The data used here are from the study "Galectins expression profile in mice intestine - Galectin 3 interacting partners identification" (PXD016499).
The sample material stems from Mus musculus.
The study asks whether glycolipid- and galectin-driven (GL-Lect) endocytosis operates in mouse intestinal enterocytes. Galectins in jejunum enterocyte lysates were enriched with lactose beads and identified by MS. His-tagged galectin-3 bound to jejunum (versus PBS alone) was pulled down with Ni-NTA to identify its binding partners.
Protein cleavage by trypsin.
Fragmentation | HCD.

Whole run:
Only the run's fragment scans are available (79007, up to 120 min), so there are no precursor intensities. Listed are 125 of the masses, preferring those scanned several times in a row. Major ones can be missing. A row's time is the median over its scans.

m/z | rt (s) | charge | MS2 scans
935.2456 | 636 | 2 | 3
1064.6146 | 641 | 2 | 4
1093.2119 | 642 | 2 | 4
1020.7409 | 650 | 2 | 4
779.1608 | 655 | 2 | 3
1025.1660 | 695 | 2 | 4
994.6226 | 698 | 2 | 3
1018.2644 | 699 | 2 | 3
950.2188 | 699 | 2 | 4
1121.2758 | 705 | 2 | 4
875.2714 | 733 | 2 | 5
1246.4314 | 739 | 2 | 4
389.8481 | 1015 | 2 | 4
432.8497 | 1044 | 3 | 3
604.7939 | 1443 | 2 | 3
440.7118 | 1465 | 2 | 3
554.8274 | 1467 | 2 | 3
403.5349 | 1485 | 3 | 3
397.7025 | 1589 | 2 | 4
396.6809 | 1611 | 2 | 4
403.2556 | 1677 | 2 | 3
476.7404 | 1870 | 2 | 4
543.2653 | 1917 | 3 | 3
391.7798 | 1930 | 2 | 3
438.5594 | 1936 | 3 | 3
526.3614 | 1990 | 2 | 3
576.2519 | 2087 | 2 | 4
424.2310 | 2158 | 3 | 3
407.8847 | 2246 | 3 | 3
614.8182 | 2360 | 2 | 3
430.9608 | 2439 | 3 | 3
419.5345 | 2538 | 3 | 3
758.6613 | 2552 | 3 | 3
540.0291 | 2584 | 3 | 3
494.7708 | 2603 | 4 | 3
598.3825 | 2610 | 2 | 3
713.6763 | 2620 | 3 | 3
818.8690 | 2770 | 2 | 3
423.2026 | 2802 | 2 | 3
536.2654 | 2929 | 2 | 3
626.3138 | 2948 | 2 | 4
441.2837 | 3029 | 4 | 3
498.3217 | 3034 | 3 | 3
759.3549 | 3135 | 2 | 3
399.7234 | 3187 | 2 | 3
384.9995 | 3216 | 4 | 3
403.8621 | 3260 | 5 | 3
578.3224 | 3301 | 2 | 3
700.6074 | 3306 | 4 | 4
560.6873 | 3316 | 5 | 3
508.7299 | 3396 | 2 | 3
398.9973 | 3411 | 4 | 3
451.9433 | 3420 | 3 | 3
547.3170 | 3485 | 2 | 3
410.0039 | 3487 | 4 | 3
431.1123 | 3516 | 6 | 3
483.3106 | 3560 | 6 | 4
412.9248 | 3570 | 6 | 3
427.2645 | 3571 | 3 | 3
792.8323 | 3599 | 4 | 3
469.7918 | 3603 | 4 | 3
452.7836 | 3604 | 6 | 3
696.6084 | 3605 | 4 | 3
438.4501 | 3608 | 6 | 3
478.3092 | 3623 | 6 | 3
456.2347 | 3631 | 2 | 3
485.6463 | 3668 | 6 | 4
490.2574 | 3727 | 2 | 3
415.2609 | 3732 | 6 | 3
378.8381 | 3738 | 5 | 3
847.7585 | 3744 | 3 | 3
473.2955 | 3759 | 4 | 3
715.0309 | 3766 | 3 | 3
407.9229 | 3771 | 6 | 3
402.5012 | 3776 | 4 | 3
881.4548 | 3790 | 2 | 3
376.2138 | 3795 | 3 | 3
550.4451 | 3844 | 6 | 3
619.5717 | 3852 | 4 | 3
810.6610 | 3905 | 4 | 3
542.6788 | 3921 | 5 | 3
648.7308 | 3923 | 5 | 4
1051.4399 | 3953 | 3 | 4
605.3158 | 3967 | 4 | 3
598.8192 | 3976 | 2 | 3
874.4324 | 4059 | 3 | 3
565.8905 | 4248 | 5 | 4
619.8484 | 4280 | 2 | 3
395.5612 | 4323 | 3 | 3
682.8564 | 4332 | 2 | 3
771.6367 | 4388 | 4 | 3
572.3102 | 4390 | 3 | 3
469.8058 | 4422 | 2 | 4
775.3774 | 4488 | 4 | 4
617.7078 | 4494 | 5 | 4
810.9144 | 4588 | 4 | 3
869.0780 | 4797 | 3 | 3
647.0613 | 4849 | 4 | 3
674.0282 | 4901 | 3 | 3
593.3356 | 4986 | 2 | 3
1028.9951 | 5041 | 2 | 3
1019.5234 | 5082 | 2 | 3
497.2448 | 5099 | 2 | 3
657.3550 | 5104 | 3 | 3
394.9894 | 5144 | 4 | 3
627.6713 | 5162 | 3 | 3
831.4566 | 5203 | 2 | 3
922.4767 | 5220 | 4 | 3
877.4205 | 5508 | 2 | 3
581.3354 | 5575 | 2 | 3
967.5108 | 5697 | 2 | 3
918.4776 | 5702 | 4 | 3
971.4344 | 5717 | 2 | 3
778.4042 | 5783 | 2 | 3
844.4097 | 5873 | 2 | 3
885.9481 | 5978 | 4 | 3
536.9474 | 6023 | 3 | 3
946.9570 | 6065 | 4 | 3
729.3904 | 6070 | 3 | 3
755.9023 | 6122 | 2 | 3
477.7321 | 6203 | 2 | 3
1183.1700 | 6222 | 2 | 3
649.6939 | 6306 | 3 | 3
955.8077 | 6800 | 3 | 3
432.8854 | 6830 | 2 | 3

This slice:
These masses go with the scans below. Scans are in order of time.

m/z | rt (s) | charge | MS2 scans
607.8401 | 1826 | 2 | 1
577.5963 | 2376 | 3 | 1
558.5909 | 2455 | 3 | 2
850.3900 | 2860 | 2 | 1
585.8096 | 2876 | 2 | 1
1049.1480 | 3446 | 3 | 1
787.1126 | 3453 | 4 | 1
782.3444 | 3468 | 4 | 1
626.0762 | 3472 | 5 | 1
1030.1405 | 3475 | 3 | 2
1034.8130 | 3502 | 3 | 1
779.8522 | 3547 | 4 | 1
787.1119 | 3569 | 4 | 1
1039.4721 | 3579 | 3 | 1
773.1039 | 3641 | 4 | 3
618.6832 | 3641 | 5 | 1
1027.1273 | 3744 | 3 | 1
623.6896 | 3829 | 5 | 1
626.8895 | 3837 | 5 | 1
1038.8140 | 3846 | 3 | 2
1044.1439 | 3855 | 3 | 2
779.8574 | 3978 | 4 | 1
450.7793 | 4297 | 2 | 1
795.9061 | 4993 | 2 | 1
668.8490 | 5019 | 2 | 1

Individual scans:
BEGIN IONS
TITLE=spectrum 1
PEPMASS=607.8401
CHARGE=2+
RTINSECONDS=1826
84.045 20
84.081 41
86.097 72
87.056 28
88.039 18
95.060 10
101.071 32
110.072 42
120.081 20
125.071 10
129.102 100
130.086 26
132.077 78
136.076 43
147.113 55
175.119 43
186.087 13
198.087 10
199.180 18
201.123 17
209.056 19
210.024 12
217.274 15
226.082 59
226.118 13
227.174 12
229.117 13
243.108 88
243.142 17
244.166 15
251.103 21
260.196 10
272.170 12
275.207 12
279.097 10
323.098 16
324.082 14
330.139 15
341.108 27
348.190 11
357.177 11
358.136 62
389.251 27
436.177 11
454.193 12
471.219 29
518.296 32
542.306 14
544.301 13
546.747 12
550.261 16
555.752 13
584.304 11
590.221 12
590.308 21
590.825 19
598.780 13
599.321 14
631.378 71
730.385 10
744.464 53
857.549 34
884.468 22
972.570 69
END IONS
Proposed peptide: NQDLILENKK
ID confidence: very high, 99%
Fragment assignments: [(147.11, "y1"), (275.21, "y2"), (389.25, "y3"), (518.30, "y4"), (631.38, "y5"), (744.46, "y6"), (857.55, "y7"), (972.57, "y8"), (243.11, "b2"), (358.14, "b3"), (471.22, "b4"), (584.30, "b5"), (129.10, "y1-H2O"), (130.09, "y1-NH3"), (542.31, "y9-NH3 2+"), (226.08, "b2-NH3"), (341.11, "b3-NH3"), (454.19, "b4-NH3"), (87.06, "a1"), (330.14, "a3"), (599.32, "p-NH3 2+"), (199.18, "int(LI-CO)"), (201.12, "int(DL-CO)"), (227.17, "int(LI)"), (229.12, "int(DL)"), (357.18, "int(QDL)"), (84.05, "imm. E-H2O"), (84.08, "imm. K-NH3"), (86.10, "imm. L/I"), (88.04, "imm. D"), (101.07, "imm. Q")]

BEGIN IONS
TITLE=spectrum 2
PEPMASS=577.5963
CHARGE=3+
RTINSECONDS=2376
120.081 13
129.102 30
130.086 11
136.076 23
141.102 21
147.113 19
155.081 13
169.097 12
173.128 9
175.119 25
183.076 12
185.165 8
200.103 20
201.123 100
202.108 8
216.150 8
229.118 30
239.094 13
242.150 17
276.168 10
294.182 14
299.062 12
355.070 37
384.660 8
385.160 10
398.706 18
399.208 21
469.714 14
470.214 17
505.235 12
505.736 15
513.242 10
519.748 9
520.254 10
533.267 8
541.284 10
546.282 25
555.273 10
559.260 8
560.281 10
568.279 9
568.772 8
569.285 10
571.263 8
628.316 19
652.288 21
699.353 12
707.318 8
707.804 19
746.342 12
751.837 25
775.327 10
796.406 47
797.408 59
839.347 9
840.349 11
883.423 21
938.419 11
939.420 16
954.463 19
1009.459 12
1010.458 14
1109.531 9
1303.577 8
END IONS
Proposed peptide: DLAQYDAAHH[Carbamidomethyl]EEFK
ID confidence: very low, 20%
Lower-ranked matches: DLAQYDAAHHEE[Carbamidomethyl]FK, very low, 10%; DLAQYDAAHHE[Carbamidomethyl]EFK, very low, 10%
Fragment assignments for the first candidate: [(147.11, "y1"), (294.18, "y2"), (746.34, "y5"), (513.24, "y8 2+"), (1303.58, "y10"), (652.29, "y10 2+"), (751.84, "y12 2+"), (229.12, "b2"), (129.10, "y1-H2O"), (130.09, "y1-NH3"), (707.32, "y11-H2O 2+"), (707.80, "y11-NH3 2+"), (201.12, "a2"), (120.08, "imm. F"), (136.08, "imm. Y")]

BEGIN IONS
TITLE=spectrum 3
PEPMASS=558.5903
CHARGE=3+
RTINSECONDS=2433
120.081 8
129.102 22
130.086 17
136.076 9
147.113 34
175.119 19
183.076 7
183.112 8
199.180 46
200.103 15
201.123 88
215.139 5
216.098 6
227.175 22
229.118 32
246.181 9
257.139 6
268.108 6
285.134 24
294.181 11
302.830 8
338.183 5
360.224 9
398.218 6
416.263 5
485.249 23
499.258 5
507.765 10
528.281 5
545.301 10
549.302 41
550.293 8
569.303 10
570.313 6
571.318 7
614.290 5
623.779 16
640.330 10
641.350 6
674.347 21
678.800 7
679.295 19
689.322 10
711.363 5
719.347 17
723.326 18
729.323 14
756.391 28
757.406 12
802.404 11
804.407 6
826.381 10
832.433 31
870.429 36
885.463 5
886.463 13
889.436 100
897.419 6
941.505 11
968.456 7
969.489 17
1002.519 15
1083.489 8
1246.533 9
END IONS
Proposed peptide: DLAQYDAAHHEEFK
ID confidence: very high, 99%
Fragment assignments: [(147.11, "y1"), (294.18, "y2"), (689.32, "y5"), (826.38, "y6"), (897.42, "y7"), (968.46, "y8"), (1083.49, "y9"), (1246.53, "y10"), (623.78, "y10 2+"), (723.33, "y12 2+"), (229.12, "b2"), (129.10, "y1-H2O"), (130.09, "y1-NH3"), (678.80, "y11-H2O 2+"), (679.30, "y11-NH3 2+"), (201.12, "a2"), (120.08, "imm. F"), (136.08, "imm. Y")]

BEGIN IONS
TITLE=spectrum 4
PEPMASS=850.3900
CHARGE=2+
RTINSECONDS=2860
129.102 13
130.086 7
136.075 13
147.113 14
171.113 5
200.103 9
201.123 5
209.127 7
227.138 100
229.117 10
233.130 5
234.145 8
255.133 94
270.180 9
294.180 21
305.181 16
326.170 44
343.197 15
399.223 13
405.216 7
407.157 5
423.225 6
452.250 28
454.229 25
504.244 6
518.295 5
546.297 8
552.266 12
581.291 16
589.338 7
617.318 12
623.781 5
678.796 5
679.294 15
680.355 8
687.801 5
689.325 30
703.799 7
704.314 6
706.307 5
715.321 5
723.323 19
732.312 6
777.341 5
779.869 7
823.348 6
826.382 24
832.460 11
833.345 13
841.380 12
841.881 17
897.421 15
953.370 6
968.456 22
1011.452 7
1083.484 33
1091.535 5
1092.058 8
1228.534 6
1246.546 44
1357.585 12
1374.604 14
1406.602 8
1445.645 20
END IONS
Relative to scan 3, this peptide measures about 26.02 Da heavier. Shared peaks include scan 3's y5, y6, y7, y8, y9, y10, y10 2+ and y12 2+. Shifted by that mass: scan 3's b2 to 255.13.
Proposed peptide: [Delta:H(2)C(2)]-DLAQYDAAHHEEFK
ID confidence: high, 90%
Fragment assignments: [(147.11, "y1"), (294.18, "y2"), (423.23, "y3"), (552.27, "y4"), (689.33, "y5"), (826.38, "y6"), (897.42, "y7"), (968.46, "y8"), (1083.48, "y9"), (1246.55, "y10"), (623.78, "y10 2+"), (1374.60, "y11"), (687.80, "y11 2+"), (1445.65, "y12"), (723.32, "y12 2+"), (779.87, "y13 2+"), (255.13, "b2"), (326.17, "b3"), (454.23, "b4"), (732.31, "b6"), (1011.45, "b9"), (1406.60, "b12"), (703.80, "b12 2+"), (777.34, "b13 2+"), (129.10, "y1-H2O"), (130.09, "y1-NH3"), (405.22, "y3-H2O"), (1228.53, "y10-H2O"), (1357.59, "y11-NH3"), (678.80, "y11-H2O 2+"), (679.29, "y11-NH3 2+"), (227.14, "a2"), (841.38, "p-H2O 2+"), (841.88, "p-NH3 2+"), (200.10, "int(AQ)"), (407.16, "int(QYD)"), (136.08, "imm. Y")]

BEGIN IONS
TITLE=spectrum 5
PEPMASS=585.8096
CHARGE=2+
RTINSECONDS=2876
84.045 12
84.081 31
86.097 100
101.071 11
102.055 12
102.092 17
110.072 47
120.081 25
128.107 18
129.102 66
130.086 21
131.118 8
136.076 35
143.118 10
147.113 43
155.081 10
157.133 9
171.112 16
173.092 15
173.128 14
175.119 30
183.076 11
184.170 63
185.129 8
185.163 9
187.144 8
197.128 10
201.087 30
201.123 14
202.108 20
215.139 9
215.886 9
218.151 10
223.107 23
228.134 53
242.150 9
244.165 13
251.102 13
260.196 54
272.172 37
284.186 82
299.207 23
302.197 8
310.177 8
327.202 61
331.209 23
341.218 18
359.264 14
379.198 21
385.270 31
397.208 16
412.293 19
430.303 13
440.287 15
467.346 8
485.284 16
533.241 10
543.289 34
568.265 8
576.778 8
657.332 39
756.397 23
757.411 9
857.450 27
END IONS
Proposed peptide: EALTVNPDGVR
ID confidence: very high, 99%
Fragment assignments: [(175.12, "y1"), (331.21, "y3"), (543.29, "y5"), (657.33, "y6"), (756.40, "y7"), (857.45, "y8"), (201.09, "b2"), (183.08, "b2-H2O"), (397.21, "b4-H2O"), (102.06, "a1"), (173.09, "a2"), (84.05, "imm. E-H2O"), (86.10, "imm. L/I")]

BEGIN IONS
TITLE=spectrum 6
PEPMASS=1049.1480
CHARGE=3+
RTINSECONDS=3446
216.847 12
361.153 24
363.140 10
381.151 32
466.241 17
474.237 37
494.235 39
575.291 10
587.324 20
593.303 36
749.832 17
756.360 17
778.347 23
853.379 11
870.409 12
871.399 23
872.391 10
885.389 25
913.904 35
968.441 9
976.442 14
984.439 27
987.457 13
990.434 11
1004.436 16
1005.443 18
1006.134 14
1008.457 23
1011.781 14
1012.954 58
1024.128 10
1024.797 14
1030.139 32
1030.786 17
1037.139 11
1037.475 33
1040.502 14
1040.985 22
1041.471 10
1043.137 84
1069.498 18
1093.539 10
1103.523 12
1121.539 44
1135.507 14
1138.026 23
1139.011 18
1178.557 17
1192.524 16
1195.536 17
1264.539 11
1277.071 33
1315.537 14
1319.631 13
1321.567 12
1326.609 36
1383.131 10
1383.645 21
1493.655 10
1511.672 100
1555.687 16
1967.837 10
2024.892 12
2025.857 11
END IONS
Proposed peptide: EGGHIVYDHLPTPSSPHESENE[Carbamidomethyl]EC[Carbamidomethyl]VRI
ID confidence: very low, 15%
Lower-ranked matches: EGGHIVYDHLPTPSSPHESENEE[Carbamidomethyl]C[Carbamidomethyl]VRI, very low, 15%
Fragment assignments for the first candidate: [(976.44, "y7"), (1192.52, "y9"), (1321.57, "y10"), (1555.69, "y12"), (778.35, "y12 2+"), (913.90, "y15 2+"), (2024.89, "y17"), (1012.95, "y17 2+"), (1069.50, "y18 2+"), (1138.03, "y19 2+"), (1195.54, "y20 2+"), (1277.07, "y21 2+"), (1326.61, "y22 2+"), (1383.13, "y23 2+"), (1006.13, "y26 3+"), (381.15, "b4"), (494.24, "b5"), (593.30, "b6"), (756.36, "b7"), (871.40, "b8"), (1008.46, "b9"), (1121.54, "b10"), (1319.63, "b12"), (1004.44, "y17-NH3 2+"), (363.14, "b4-H2O"), (575.29, "b6-H2O"), (853.38, "b8-H2O"), (990.43, "b9-H2O"), (1103.52, "b10-H2O"), (968.44, "b18-H2O 2+"), (466.24, "a5"), (1093.54, "a10"), (1043.14, "p-H2O 3+"), (1383.65, "y23 2+ isotope")]

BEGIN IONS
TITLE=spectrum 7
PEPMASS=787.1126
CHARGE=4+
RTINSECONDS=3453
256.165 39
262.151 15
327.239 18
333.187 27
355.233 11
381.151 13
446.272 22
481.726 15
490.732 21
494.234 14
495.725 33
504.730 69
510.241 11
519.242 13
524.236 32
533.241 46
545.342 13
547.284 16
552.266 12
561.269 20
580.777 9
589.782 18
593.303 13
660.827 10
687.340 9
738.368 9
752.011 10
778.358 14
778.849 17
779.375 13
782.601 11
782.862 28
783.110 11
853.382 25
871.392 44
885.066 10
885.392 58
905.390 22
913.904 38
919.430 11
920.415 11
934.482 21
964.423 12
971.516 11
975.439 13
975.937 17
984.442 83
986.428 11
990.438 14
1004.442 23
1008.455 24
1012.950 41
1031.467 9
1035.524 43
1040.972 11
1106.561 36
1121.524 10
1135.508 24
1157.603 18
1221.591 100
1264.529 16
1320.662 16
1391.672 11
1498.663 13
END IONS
Proposed peptide: no peptide assigned

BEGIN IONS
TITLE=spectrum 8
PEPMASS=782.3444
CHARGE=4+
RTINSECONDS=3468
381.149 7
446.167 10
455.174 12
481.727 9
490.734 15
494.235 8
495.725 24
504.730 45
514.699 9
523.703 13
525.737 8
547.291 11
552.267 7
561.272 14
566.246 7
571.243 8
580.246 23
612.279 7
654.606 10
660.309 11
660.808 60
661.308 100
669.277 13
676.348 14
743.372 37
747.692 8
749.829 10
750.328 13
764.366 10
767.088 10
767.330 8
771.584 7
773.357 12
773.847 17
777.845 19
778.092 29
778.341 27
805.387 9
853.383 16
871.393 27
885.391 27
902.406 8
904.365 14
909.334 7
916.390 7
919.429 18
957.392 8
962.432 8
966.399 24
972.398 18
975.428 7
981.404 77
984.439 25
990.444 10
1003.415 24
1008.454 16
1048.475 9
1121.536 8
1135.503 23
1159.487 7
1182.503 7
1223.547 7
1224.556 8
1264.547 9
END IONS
Proposed peptide: unknown

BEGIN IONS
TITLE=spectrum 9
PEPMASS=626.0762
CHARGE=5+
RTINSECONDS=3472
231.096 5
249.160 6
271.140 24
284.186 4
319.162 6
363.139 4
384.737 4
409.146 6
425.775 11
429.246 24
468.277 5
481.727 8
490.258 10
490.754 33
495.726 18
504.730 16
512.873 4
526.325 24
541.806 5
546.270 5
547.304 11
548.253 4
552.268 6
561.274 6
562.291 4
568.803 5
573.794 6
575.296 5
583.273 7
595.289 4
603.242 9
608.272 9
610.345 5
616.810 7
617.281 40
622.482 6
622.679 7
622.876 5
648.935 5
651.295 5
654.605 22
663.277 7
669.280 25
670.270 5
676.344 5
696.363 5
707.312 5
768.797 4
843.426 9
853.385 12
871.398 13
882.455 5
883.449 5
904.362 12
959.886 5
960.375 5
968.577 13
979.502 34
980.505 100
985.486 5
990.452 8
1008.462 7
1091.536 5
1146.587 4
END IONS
Proposed peptide: EGGHIVYDHLPTPSSPHESENEEC[Carbamidomethyl]VRI, carrying a calcium ion in place of two protons (+37.947 Da) at an undetermined site
ID confidence: low, 40%
Fragment assignments: [(547.30, "y4"), (676.34, "y5"), (768.80, "y12 2+"), (512.87, "y12 3+"), (904.36, "y15 2+"), (603.24, "y15 3+"), (669.28, "y17 3+"), (871.40, "b8"), (1008.46, "b9"), (504.73, "b9 2+"), (561.27, "b10 2+"), (363.14, "b4-H2O"), (575.30, "b6-H2O"), (853.39, "b8-H2O"), (990.45, "b9-H2O"), (495.73, "b9-H2O 2+"), (552.27, "b10-H2O 2+"), (622.48, "p-H2O 5+"), (622.68, "p-NH3 5+"), (622.88, "p-NH3 5+ isotope")]

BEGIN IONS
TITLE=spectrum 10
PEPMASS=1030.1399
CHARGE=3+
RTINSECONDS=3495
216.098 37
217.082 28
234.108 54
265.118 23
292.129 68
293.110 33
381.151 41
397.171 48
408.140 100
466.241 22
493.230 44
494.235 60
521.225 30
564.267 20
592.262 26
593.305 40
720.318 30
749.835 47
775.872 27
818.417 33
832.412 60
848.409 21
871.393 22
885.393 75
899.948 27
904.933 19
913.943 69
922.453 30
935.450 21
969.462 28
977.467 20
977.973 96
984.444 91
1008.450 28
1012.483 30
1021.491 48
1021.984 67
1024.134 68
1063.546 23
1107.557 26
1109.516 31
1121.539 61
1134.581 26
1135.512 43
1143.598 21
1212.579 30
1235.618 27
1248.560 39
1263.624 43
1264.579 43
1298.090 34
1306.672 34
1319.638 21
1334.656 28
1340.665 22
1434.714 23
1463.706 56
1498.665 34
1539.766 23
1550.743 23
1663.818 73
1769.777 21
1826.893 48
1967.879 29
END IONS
Proposed peptide: EGGHIVYDHLPTPSSPHESENEEC[Carbamidomethyl]VRI
ID confidence: high, 90%
Fragment assignments: [(1135.51, "y9"), (1498.67, "y12"), (749.84, "y12 2+"), (1769.78, "y15"), (885.39, "y15 2+"), (1967.88, "y17"), (984.44, "y17 2+"), (1109.52, "y19 2+"), (1248.56, "y21 2+"), (1298.09, "y22 2+"), (381.15, "b4"), (494.24, "b5"), (593.31, "b6"), (871.39, "b8"), (1008.45, "b9"), (1121.54, "b10"), (1319.64, "b12"), (977.47, "b18 2+"), (216.10, "a3"), (466.24, "a5"), (1024.13, "p-H2O 3+")]

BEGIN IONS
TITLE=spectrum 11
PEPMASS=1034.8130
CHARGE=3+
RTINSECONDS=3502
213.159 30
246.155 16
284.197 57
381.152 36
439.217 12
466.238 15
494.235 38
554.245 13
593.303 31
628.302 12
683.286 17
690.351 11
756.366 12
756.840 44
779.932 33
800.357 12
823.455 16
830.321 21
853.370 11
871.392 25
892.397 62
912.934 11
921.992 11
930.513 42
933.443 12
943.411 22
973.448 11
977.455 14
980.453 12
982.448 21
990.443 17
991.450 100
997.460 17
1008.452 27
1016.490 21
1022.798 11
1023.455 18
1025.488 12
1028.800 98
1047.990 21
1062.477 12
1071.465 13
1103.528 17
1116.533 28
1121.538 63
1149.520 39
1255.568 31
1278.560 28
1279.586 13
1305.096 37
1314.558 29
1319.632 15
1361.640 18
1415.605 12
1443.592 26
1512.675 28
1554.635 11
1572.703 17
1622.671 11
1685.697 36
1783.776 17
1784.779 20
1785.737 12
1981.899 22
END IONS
Against scan 10, the neutral mass is about 14.02 Da heavier. Recurring here: scan 10's b4, b5, b6, b8, b9, b10, b12 and b18 2+. Moved by the same mass, divided by the ion's charge: that scan's y9 to 1149.52, y12 to 1512.68, y12 2+ to 756.84, y15 to 1783.78, y15 2+ to 892.40.
Proposed peptide: EGGHIVYDHLPTPSSPHESENEEC[Carbamidomethyl]VR[Methyl]I
ID confidence: low, 60%
Lower-ranked matches: EGGHIVYDHLPTPSSPHESENEE[Methyl]C[Carbamidomethyl]VRI, very low, 25%
Fragment assignments for the first candidate: [(690.35, "y5"), (933.44, "y7"), (1062.48, "y8"), (1149.52, "y9"), (1278.56, "y10"), (1415.61, "y11"), (1512.68, "y12"), (756.84, "y12 2+"), (800.36, "y13 2+"), (1783.78, "y15"), (892.40, "y15 2+"), (1981.90, "y17"), (991.45, "y17 2+"), (1047.99, "y18 2+"), (1255.57, "y21 2+"), (1305.10, "y22 2+"), (1361.64, "y23 2+"), (381.15, "b4"), (494.24, "b5"), (593.30, "b6"), (756.37, "b7"), (871.39, "b8"), (1008.45, "b9"), (1121.54, "b10"), (1319.63, "b12"), (912.93, "b17 2+"), (977.46, "b18 2+"), (982.45, "y17-H2O 2+"), (990.44, "b9-H2O"), (1103.53, "b10-H2O"), (466.24, "a5"), (980.45, "a9"), (1028.80, "p-H2O 3+"), (213.16, "int(IV)"), (1784.78, "y15 isotope")]

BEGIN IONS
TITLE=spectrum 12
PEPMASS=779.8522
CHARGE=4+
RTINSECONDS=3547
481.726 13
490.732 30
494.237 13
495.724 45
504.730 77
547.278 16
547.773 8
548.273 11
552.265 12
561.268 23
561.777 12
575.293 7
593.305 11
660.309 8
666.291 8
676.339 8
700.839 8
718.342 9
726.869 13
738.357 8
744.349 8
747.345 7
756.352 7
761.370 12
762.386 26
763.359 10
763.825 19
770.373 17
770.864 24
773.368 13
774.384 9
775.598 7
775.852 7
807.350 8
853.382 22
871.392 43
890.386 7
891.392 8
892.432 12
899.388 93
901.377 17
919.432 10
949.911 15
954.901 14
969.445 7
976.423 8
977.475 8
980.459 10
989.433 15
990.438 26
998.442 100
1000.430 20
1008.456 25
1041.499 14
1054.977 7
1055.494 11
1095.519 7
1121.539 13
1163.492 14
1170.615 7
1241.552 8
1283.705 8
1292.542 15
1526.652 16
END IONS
Compared with scan 10, this peptide measures about 27.98 Da heavier. Recurring here: that scan's b5, b6, b8, b9, b10 and b18 2+. Shifted by that mass, divided by the ion's charge: that scan's y9 to 1163.49, y12 to 1526.65, y12 2+ to 763.83, y15 2+ to 899.39, y17 2+ to 998.44.
Proposed peptide: EGGHIVYDHLPTPSSPHES[Formyl]ENEEC[Carbamidomethyl]VRI
ID confidence: high, 85%
Fragment assignments: [(676.34, "y5"), (919.43, "y7"), (1163.49, "y9"), (1292.54, "y10"), (1526.65, "y12"), (763.83, "y12 2+"), (807.35, "y13 2+"), (899.39, "y15 2+"), (949.91, "y16 2+"), (998.44, "y17 2+"), (1054.98, "y18 2+"), (494.24, "b5"), (593.31, "b6"), (871.39, "b8"), (1008.46, "b9"), (504.73, "b9 2+"), (1121.54, "b10"), (561.27, "b10 2+"), (660.31, "b12 2+"), (977.48, "b18 2+"), (890.39, "y15-H2O 2+"), (989.43, "y17-H2O 2+"), (575.29, "b6-H2O"), (738.36, "b7-H2O"), (853.38, "b8-H2O"), (990.44, "b9-H2O"), (495.72, "b9-H2O 2+"), (552.27, "b10-H2O 2+"), (980.46, "a9"), (775.60, "p-NH3 4+"), (775.85, "p-NH3 4+ isotope")]

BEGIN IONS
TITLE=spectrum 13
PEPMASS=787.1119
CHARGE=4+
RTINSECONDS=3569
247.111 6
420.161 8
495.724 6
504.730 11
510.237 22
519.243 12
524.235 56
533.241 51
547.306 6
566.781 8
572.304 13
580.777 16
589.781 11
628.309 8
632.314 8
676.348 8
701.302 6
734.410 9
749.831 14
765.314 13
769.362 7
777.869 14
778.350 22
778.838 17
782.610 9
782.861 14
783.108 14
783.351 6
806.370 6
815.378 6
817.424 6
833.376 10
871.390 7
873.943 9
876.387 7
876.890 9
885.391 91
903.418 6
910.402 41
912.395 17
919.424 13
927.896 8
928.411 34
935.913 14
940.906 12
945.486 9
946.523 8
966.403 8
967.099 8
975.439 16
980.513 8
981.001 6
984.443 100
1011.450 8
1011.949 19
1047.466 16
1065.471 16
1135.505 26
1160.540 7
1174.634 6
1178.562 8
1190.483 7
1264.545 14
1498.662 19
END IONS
Proposed peptide: EGGH[Carbamidomethyl]IVYDHLPTPSSPHESENEEC[Carbamidomethyl]VRI
ID confidence: very low, 35%
Lower-ranked matches: [Carbamidomethyl]-EGGHIVYDHLPTPSSPHESENEEC[Carbamidomethyl]VRI, very low, 20%; E[Carbamidomethyl]GGHIVYDHLPTPSSPHESENEEC[Carbamidomethyl]VRI, very low, 15%
Fragment assignments for the first candidate: [(547.31, "y4"), (676.35, "y5"), (919.42, "y7"), (1135.51, "y9"), (1264.55, "y10"), (701.30, "y11 2+"), (1498.66, "y12"), (749.83, "y12 2+"), (885.39, "y15 2+"), (935.91, "y16 2+"), (984.44, "y17 2+"), (778.35, "y20 3+"), (903.42, "y23 3+"), (928.41, "b8"), (1065.47, "b9"), (533.24, "b9 2+"), (1178.56, "b10"), (589.78, "b10 2+"), (876.39, "y15-H2O 2+"), (876.89, "y15-NH3 2+"), (975.44, "y17-H2O 2+"), (420.16, "b4-H2O"), (632.31, "b6-H2O"), (910.40, "b8-H2O"), (1047.47, "b9-H2O"), (524.24, "b9-H2O 2+"), (1160.54, "b10-H2O"), (580.78, "b10-H2O 2+"), (815.38, "b15-H2O 2+"), (782.61, "p-H2O 4+"), (782.86, "p-NH3 4+"), (783.11, "p-NH3 4+ isotope")]

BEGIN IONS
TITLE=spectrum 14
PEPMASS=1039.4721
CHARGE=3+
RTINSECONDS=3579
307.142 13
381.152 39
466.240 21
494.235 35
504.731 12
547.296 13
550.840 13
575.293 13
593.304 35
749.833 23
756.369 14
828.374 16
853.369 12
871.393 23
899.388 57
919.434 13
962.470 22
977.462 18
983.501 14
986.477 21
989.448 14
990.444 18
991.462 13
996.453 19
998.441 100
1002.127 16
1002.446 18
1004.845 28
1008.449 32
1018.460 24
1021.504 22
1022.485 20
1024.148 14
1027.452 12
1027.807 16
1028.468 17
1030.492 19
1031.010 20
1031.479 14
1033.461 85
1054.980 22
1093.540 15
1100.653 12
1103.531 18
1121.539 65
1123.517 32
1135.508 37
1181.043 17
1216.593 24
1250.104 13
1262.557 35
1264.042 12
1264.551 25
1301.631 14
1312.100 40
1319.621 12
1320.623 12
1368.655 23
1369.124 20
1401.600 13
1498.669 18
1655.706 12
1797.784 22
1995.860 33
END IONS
Proposed peptide: EGGHIVYDHLPTPS[Formyl]SPHESENEEC[Carbamidomethyl]VRI
ID confidence: low, 45%
Lower-ranked matches: EGGHIVYDHLPTPSS[Formyl]PHESENEEC[Carbamidomethyl]VRI, low, 45%
Fragment assignments for the first candidate: [(547.30, "y4"), (919.43, "y7"), (1135.51, "y9"), (1264.55, "y10"), (1401.60, "y11"), (1498.67, "y12"), (749.83, "y12 2+"), (1797.78, "y15"), (899.39, "y15 2+"), (1995.86, "y17"), (998.44, "y17 2+"), (1054.98, "y18 2+"), (1123.52, "y19 2+"), (1181.04, "y20 2+"), (1262.56, "y21 2+"), (1312.10, "y22 2+"), (1368.66, "y23 2+"), (996.45, "y26 3+"), (381.15, "b4"), (494.24, "b5"), (593.30, "b6"), (756.37, "b7"), (871.39, "b8"), (1008.45, "b9"), (504.73, "b9 2+"), (1121.54, "b10"), (1319.62, "b12"), (991.46, "b18 2+"), (989.45, "y17-H2O 2+"), (575.29, "b6-H2O"), (853.37, "b8-H2O"), (990.44, "b9-H2O"), (1103.53, "b10-H2O"), (1301.63, "b12-H2O"), (466.24, "a5"), (1093.54, "a10"), (1033.46, "p-H2O 3+"), (1320.62, "b12 isotope")]

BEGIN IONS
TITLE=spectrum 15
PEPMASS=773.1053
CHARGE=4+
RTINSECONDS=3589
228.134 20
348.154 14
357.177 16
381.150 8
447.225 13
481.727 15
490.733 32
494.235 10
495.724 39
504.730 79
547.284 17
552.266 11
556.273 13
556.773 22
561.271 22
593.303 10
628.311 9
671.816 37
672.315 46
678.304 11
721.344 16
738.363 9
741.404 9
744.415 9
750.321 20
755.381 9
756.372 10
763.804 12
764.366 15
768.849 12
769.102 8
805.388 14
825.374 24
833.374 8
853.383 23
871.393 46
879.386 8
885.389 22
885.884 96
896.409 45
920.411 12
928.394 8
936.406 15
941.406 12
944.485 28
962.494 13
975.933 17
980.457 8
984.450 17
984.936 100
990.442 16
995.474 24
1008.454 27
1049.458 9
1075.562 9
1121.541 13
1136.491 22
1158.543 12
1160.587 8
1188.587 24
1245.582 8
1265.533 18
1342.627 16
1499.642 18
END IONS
Relative to scan 10, the neutral mass is about 0.99 Da heavier. Recurring here: that scan's b4, b5, b6, b8, b9 and b10. Moved by the same mass, divided by the ion's charge: scan 10's y9 to 1136.49, y12 to 1499.64, y12 2+ to 750.32, y15 2+ to 885.88, y17 2+ to 984.94.
Proposed peptide: EGGHIVYDHLPTPSSPHESEN[Deamidated]EEC[Carbamidomethyl]VRI
ID confidence: very high, 99%
Fragment assignments: [(805.39, "y6"), (920.41, "y7"), (1049.46, "y8"), (1136.49, "y9"), (1265.53, "y10"), (1499.64, "y12"), (750.32, "y12 2+"), (885.88, "y15 2+"), (936.41, "y16 2+"), (984.94, "y17 2+"), (381.15, "b4"), (494.24, "b5"), (593.30, "b6"), (756.37, "b7"), (871.39, "b8"), (1008.45, "b9"), (504.73, "b9 2+"), (1121.54, "b10"), (561.27, "b10 2+"), (975.93, "y17-H2O 2+"), (738.36, "b7-H2O"), (853.38, "b8-H2O"), (990.44, "b9-H2O"), (495.72, "b9-H2O 2+"), (552.27, "b10-H2O 2+"), (980.46, "a9"), (768.85, "p-NH3 4+"), (769.10, "p-NH3 4+ isotope")]

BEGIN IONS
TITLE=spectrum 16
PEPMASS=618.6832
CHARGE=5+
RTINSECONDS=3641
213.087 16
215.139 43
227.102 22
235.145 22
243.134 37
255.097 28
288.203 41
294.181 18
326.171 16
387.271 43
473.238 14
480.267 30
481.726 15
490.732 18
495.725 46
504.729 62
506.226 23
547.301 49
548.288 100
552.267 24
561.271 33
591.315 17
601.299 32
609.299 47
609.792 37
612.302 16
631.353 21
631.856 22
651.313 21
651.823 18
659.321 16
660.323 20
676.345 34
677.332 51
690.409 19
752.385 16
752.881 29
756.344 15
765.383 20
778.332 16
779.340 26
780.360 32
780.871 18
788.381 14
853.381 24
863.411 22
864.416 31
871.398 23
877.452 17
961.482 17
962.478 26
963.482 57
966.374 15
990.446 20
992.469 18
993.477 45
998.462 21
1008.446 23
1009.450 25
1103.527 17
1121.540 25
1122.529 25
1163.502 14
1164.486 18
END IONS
The same neutral mass as scan 15, at another charge. The peaks in common include scan 15's b8, b9, b9 2+, b10 and b10 2+.
Proposed peptide: EGGHIVYDHLPTPSSPHESEN[Deamidated]EEC[Carbamidomethyl]VRI
ID confidence: moderate, 65%
Fragment assignments: [(288.20, "y2"), (387.27, "y3"), (547.30, "y4"), (676.35, "y5"), (871.40, "b8"), (1008.45, "b9"), (504.73, "b9 2+"), (1121.54, "b10"), (561.27, "b10 2+"), (609.79, "b11 2+"), (660.32, "b12 2+"), (659.32, "y5-NH3"), (853.38, "b8-H2O"), (990.45, "b9-H2O"), (495.73, "b9-H2O 2+"), (1103.53, "b10-H2O"), (552.27, "b10-H2O 2+"), (651.31, "b12-H2O 2+"), (1009.45, "b9 isotope")]

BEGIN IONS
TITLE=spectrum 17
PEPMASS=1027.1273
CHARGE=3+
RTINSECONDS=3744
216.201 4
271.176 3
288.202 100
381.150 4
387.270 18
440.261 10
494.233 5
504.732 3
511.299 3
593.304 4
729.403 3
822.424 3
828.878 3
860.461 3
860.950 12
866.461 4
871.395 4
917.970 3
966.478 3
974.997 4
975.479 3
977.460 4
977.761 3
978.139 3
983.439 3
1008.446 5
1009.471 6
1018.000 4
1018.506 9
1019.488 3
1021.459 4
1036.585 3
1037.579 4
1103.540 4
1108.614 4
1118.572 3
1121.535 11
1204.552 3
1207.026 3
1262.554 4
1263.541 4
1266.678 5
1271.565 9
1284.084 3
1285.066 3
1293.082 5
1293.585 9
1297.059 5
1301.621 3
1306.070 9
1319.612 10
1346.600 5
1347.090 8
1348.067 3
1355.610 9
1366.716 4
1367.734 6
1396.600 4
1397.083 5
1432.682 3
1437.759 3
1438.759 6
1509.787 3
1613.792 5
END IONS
Proposed peptide: EGGHIVYDHLPTPSSPHESENEEC[Trioxidation]VRI
ID confidence: very low, 35%
Fragment assignments: [(288.20, "y2"), (387.27, "y3"), (1293.59, "y22 2+"), (381.15, "b4"), (494.23, "b5"), (593.30, "b6"), (871.40, "b8"), (1008.45, "b9"), (504.73, "b9 2+"), (1121.54, "b10"), (1319.61, "b12"), (977.46, "b18 2+"), (1207.03, "b22 2+"), (1271.57, "b23 2+"), (1396.60, "b25 2+"), (271.18, "y2-NH3"), (1285.07, "y22-NH3 2+"), (1103.54, "b10-H2O"), (1301.62, "b12-H2O"), (1262.55, "b23-H2O 2+"), (1021.46, "p-NH3 3+")]

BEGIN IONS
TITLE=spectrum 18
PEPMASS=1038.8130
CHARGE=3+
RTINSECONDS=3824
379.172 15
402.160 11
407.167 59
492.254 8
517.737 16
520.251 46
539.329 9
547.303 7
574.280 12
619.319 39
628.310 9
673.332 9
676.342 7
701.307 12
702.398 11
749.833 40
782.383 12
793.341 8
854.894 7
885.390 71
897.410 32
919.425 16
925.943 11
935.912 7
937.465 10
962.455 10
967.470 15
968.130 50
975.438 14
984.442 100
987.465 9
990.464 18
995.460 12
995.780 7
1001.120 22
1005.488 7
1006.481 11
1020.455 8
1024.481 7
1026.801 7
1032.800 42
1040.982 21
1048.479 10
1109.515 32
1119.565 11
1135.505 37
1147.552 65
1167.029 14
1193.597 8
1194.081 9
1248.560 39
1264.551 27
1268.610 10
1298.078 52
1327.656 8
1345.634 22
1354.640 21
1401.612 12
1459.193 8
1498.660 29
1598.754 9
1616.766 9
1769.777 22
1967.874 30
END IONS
Relative to scan 10, the neutral mass is about 26.02 Da heavier. Recurring here: scan 10's y12, y12 2+, y15, y15 2+, y17, y17 2+, y19 2+ and y21 2+. Moved by the same mass: that scan's b4 to 407.17, b5 to 520.25, b6 to 619.32, b8 to 897.41, b10 to 1147.55.
Proposed peptide: [Delta:H(2)C(2)]-EGGHIVYDHLPTPSSPHESENEEC[Carbamidomethyl]VRI
ID confidence: low, 55%
Fragment assignments: [(547.30, "y4"), (676.34, "y5"), (919.43, "y7"), (1048.48, "y8"), (1135.51, "y9"), (1264.55, "y10"), (1401.61, "y11"), (701.31, "y11 2+"), (1498.66, "y12"), (749.83, "y12 2+"), (793.34, "y13 2+"), (1769.78, "y15"), (885.39, "y15 2+"), (935.91, "y16 2+"), (1967.87, "y17"), (984.44, "y17 2+"), (1040.98, "y18 2+"), (1109.52, "y19 2+"), (1167.03, "y20 2+"), (1248.56, "y21 2+"), (1354.64, "y23 2+"), (407.17, "b4"), (520.25, "b5"), (619.32, "b6"), (782.38, "b7"), (897.41, "b8"), (517.74, "b9 2+"), (1147.55, "b10"), (574.28, "b10 2+"), (673.33, "b12 2+"), (1616.77, "b15"), (925.94, "b17 2+"), (990.46, "b18 2+"), (975.44, "y17-H2O 2+"), (1598.75, "b15-H2O"), (379.17, "a4"), (492.25, "a5"), (1119.57, "a10"), (1032.80, "p-H2O 3+")]

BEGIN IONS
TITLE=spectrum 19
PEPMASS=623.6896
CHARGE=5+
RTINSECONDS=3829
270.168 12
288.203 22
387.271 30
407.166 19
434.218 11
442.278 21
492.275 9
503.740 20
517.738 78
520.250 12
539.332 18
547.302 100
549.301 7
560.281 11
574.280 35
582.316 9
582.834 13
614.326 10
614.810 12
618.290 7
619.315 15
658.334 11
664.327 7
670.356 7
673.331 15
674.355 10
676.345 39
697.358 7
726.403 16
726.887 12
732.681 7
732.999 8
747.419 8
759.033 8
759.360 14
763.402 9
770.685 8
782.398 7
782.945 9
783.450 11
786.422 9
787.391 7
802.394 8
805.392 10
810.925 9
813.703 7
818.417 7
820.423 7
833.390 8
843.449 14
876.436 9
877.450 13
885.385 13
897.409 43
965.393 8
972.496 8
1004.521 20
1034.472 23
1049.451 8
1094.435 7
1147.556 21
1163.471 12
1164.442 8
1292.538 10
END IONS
Compared with scan 10, the neutral mass is about 26.01 Da heavier. Recurring here: that scan's y15 2+. Moved by the same mass: that scan's b4 to 407.17, b5 to 520.25, b6 to 619.32, b8 to 897.41, b9 to 1034.47.
Proposed peptide: [Delta:H(2)C(2)]-EGGHIVYDHLPTPSSPHESENEEC[Carbamidomethyl]VRI
ID confidence: high, 85%
Fragment assignments: [(288.20, "y2"), (387.27, "y3"), (547.30, "y4"), (676.35, "y5"), (805.39, "y6"), (885.39, "y15 2+"), (407.17, "b4"), (520.25, "b5"), (619.32, "b6"), (897.41, "b8"), (1034.47, "b9"), (517.74, "b9 2+"), (1147.56, "b10"), (574.28, "b10 2+"), (673.33, "b12 2+"), (732.68, "b20 3+"), (770.69, "b21 3+"), (813.70, "b22 3+"), (658.33, "y5-H2O"), (664.33, "b12-H2O 2+")]

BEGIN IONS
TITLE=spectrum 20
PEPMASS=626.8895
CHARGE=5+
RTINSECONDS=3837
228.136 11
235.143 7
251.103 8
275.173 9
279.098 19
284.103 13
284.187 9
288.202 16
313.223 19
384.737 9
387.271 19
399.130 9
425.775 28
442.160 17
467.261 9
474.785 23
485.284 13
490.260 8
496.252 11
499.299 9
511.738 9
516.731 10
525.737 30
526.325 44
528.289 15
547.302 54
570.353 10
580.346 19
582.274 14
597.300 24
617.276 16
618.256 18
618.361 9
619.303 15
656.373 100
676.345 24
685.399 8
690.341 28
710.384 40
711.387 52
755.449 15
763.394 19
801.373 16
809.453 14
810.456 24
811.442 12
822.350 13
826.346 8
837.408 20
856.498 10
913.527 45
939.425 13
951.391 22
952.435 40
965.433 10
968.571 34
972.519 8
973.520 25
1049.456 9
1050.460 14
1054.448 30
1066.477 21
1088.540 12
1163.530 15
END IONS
Proposed peptide: unknown

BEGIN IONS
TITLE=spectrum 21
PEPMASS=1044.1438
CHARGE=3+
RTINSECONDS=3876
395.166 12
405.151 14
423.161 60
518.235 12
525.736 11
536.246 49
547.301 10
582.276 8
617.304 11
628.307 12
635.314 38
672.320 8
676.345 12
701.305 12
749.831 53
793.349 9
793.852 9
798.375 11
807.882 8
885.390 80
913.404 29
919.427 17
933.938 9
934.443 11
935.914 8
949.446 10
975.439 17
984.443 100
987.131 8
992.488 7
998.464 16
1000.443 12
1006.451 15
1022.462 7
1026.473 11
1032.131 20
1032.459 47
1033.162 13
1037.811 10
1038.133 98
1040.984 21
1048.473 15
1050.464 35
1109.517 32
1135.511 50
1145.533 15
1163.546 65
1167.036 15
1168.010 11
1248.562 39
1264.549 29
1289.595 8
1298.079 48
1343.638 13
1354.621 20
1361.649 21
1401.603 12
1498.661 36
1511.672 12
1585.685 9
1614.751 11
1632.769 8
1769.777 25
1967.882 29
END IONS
Relative to scan 10, the neutral mass is about 42.01 Da heavier. Recurring here: that scan's y12 2+, y15, y15 2+, y17, y17 2+, y19 2+, y21 2+ and y22 2+. Shifted by that mass: that scan's b4 to 423.16, b5 to 536.25, b6 to 635.31, b8 to 913.40, b9 to 1050.46.
Proposed peptide: [Acetyl]-EGGHIVYDHLPTPSSPHESENEEC[Carbamidomethyl]VRI
ID confidence: low, 60%
Fragment assignments: [(547.30, "y4"), (676.35, "y5"), (919.43, "y7"), (1048.47, "y8"), (1135.51, "y9"), (1264.55, "y10"), (1401.60, "y11"), (701.31, "y11 2+"), (1498.66, "y12"), (749.83, "y12 2+"), (1585.69, "y13"), (793.35, "y13 2+"), (1769.78, "y15"), (885.39, "y15 2+"), (935.91, "y16 2+"), (1967.88, "y17"), (984.44, "y17 2+"), (1040.98, "y18 2+"), (1109.52, "y19 2+"), (1167.04, "y20 2+"), (1248.56, "y21 2+"), (1298.08, "y22 2+"), (1354.62, "y23 2+"), (987.13, "y26 3+"), (423.16, "b4"), (536.25, "b5"), (635.31, "b6"), (798.38, "b7"), (913.40, "b8"), (1050.46, "b9"), (525.74, "b9 2+"), (1163.55, "b10"), (582.28, "b10 2+"), (1361.65, "b12"), (1632.77, "b15"), (933.94, "b17 2+"), (998.46, "b18 2+"), (975.44, "y17-H2O 2+"), (405.15, "b4-H2O"), (518.24, "b5-H2O"), (617.30, "b6-H2O"), (1032.46, "b9-H2O"), (1145.53, "b10-H2O"), (1343.64, "b12-H2O"), (672.32, "b12-H2O 2+"), (1614.75, "b15-H2O"), (807.88, "b15-H2O 2+"), (395.17, "a4"), (1022.46, "a9"), (1038.13, "p-H2O 3+"), (793.85, "y13 2+ isotope"), (934.44, "b17 2+ isotope")]

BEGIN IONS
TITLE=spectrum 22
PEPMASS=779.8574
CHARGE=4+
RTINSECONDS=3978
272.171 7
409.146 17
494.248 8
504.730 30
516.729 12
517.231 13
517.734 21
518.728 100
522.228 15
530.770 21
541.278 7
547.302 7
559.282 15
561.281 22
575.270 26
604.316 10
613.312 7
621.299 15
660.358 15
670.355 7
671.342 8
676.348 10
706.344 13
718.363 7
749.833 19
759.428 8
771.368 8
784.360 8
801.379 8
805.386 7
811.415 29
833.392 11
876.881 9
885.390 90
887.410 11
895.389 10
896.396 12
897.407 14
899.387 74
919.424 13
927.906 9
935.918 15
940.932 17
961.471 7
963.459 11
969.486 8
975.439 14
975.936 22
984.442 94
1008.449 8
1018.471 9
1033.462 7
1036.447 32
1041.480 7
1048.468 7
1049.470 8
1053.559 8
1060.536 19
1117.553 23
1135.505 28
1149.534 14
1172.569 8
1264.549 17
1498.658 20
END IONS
Against scan 10, the neutral mass is about 28.00 Da heavier. The peaks in common include that scan's y9, y12, y12 2+, y15 2+ and y17 2+. Moved by the same mass: that scan's b4 to 409.15, b5 to 522.23, b6 to 621.30, b8 to 899.39, b9 to 1036.45.
Proposed peptide: [Formyl]-EGGHIVYDHLPTPSSPHESENEEC[Carbamidomethyl]VRI
ID confidence: high, 85%
Fragment assignments: [(547.30, "y4"), (676.35, "y5"), (805.39, "y6"), (919.42, "y7"), (1048.47, "y8"), (1135.51, "y9"), (1264.55, "y10"), (1498.66, "y12"), (749.83, "y12 2+"), (885.39, "y15 2+"), (935.92, "y16 2+"), (984.44, "y17 2+"), (409.15, "b4"), (522.23, "b5"), (621.30, "b6"), (784.36, "b7"), (899.39, "b8"), (1036.45, "b9"), (518.73, "b9 2+"), (1149.53, "b10"), (575.27, "b10 2+"), (876.88, "y15-NH3 2+"), (975.44, "y17-H2O 2+"), (975.94, "y17-NH3 2+"), (1008.45, "a9"), (1049.47, "y8 isotope")]

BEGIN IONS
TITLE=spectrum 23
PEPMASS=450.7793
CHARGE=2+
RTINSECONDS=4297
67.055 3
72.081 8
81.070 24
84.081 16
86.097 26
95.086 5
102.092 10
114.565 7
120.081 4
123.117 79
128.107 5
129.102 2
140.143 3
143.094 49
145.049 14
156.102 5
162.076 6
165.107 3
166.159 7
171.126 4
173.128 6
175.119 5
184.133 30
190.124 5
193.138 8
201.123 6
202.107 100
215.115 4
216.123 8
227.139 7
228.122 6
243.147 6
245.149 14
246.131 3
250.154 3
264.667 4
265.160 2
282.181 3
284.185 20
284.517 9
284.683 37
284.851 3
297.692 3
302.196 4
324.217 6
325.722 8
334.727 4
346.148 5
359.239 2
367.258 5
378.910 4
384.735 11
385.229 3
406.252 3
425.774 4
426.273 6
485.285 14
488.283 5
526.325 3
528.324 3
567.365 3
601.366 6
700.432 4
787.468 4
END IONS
Proposed peptide: ISVLEALR
ID confidence: high, 90%
Fragment assignments: [(175.12, "y1"), (359.24, "y3"), (488.28, "y4"), (601.37, "y5"), (700.43, "y6"), (787.47, "y7"), (201.12, "b2"), (385.23, "y7-H2O 2+"), (282.18, "b3-H2O"), (173.13, "a2"), (72.08, "imm. V"), (86.10, "imm. L/I")]

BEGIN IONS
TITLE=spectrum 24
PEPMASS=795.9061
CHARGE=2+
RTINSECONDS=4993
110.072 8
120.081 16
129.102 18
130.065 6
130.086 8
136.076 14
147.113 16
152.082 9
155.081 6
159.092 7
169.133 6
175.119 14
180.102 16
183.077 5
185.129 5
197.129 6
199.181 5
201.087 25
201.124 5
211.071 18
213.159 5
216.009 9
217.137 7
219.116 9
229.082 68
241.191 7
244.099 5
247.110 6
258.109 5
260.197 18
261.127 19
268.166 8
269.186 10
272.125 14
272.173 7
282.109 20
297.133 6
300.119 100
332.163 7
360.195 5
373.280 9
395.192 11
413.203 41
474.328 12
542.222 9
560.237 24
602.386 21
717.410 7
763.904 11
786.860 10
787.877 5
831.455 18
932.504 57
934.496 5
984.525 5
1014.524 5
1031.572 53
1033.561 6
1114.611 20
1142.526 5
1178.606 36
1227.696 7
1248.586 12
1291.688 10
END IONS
Proposed peptide: [Acetyl]-DAALM[Oxidation]VTNDGATILK
ID confidence: moderate, 65%
Fragment assignments: [(147.11, "y1"), (260.20, "y2"), (373.28, "y3"), (474.33, "y4"), (602.39, "y6"), (717.41, "y7"), (831.46, "y8"), (932.50, "y9"), (1031.57, "y10"), (1178.61, "y11"), (1291.69, "y12"), (229.08, "b2"), (300.12, "b3"), (413.20, "b4"), (560.24, "b5"), (129.10, "y1-H2O"), (130.09, "y1-NH3"), (1114.61, "y11-CH4SO"), (1227.70, "y12-CH4SO"), (211.07, "b2-H2O"), (282.11, "b3-H2O"), (395.19, "b4-H2O"), (542.22, "b5-H2O"), (201.09, "a2"), (272.13, "a3"), (763.90, "p-CH4SO 2+"), (185.13, "int(AL)"), (201.12, "int(VT)"), (219.12, "int(M[Oxidation]V-CO)"), (247.11, "int(M[Oxidation]V)"), (261.13, "int(LM[Oxidation])"), (332.16, "int(ALM[Oxidation])"), (360.20, "int(LM[Oxidation]V)")]

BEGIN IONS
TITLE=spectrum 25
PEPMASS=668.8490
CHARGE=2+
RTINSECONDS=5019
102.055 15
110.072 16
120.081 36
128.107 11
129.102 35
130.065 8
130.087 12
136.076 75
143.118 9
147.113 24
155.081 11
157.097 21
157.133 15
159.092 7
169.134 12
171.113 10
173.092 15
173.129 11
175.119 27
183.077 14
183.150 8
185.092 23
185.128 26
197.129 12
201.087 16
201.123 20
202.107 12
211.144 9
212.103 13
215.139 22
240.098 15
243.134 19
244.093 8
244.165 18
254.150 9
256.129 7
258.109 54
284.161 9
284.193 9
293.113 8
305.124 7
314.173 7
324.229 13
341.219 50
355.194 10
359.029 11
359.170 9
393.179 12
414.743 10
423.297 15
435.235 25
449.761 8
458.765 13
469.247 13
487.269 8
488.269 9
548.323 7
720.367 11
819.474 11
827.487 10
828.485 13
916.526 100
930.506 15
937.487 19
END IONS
Proposed peptide: [Acetyl]-SAGYPGTLIPYR
ID confidence: moderate, 80%
Fragment assignments: [(175.12, "y1"), (435.24, "y3"), (548.32, "y4"), (819.47, "y7"), (916.53, "y8"), (458.77, "y8 2+"), (201.09, "b2"), (258.11, "b3"), (449.76, "y8-H2O 2+"), (183.08, "b2-H2O"), (240.10, "b3-H2O"), (102.06, "a1"), (173.09, "a2"), (256.13, "int(PGT)"), (324.23, "int(LIP)"), (136.08, "imm. Y")]

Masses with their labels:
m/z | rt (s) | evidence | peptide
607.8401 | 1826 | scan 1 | NQDLILENKK
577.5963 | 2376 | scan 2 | DLAQYDAAHH[Carbamidomethyl]EEFK (only a guess)
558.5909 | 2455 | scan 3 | DLAQYDAAHHEEFK
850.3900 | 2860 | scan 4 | [Delta:H(2)C(2)]-DLAQYDAAHHEEFK
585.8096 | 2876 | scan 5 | EALTVNPDGVR
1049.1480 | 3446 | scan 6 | EGGHIVYDHLPTPSSPHESENE[Carbamidomethyl]EC[Carbamidomethyl]VRI (only a guess)
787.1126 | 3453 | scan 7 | not assigned
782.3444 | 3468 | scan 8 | not assigned
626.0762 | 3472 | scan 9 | EGGHIVYDHLPTPSSPHESENEEC[Carbamidomethyl]VRI and a calcium ion in place of two protons (+37.947 Da), position not fixed by the fragments (only a guess)
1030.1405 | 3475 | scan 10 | EGGHIVYDHLPTPSSPHESENEEC[Carbamidomethyl]VRI
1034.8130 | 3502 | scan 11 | EGGHIVYDHLPTPSSPHESENEEC[Carbamidomethyl]VR[Methyl]I (site uncertain)
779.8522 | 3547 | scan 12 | EGGHIVYDHLPTPSSPHES[Formyl]ENEEC[Carbamidomethyl]VRI
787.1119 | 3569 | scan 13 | EGGH[Carbamidomethyl]IVYDHLPTPSSPHESENEEC[Carbamidomethyl]VRI (only a guess)
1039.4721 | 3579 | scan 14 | EGGHIVYDHLPTPS[Formyl]SPHESENEEC[Carbamidomethyl]VRI (site uncertain)
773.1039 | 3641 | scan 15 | EGGHIVYDHLPTPSSPHESEN[Deamidated]EEC[Carbamidomethyl]VRI
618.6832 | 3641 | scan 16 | EGGHIVYDHLPTPSSPHESEN[Deamidated]EEC[Carbamidomethyl]VRI (uncertain)
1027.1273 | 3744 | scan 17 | EGGHIVYDHLPTPSSPHESENEEC[Trioxidation]VRI (only a guess)
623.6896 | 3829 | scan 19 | [Delta:H(2)C(2)]-EGGHIVYDHLPTPSSPHESENEEC[Carbamidomethyl]VRI
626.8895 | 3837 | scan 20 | not assigned
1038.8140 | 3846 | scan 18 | [Delta:H(2)C(2)]-EGGHIVYDHLPTPSSPHESENEEC[Carbamidomethyl]VRI (uncertain)
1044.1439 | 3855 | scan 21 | [Acetyl]-EGGHIVYDHLPTPSSPHESENEEC[Carbamidomethyl]VRI (uncertain)
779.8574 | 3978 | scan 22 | [Formyl]-EGGHIVYDHLPTPSSPHESENEEC[Carbamidomethyl]VRI
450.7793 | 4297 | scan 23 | ISVLEALR
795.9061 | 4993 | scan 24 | [Acetyl]-DAALM[Oxidation]VTNDGATILK (uncertain)
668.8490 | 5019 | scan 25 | [Acetyl]-SAGYPGTLIPYR (uncertain)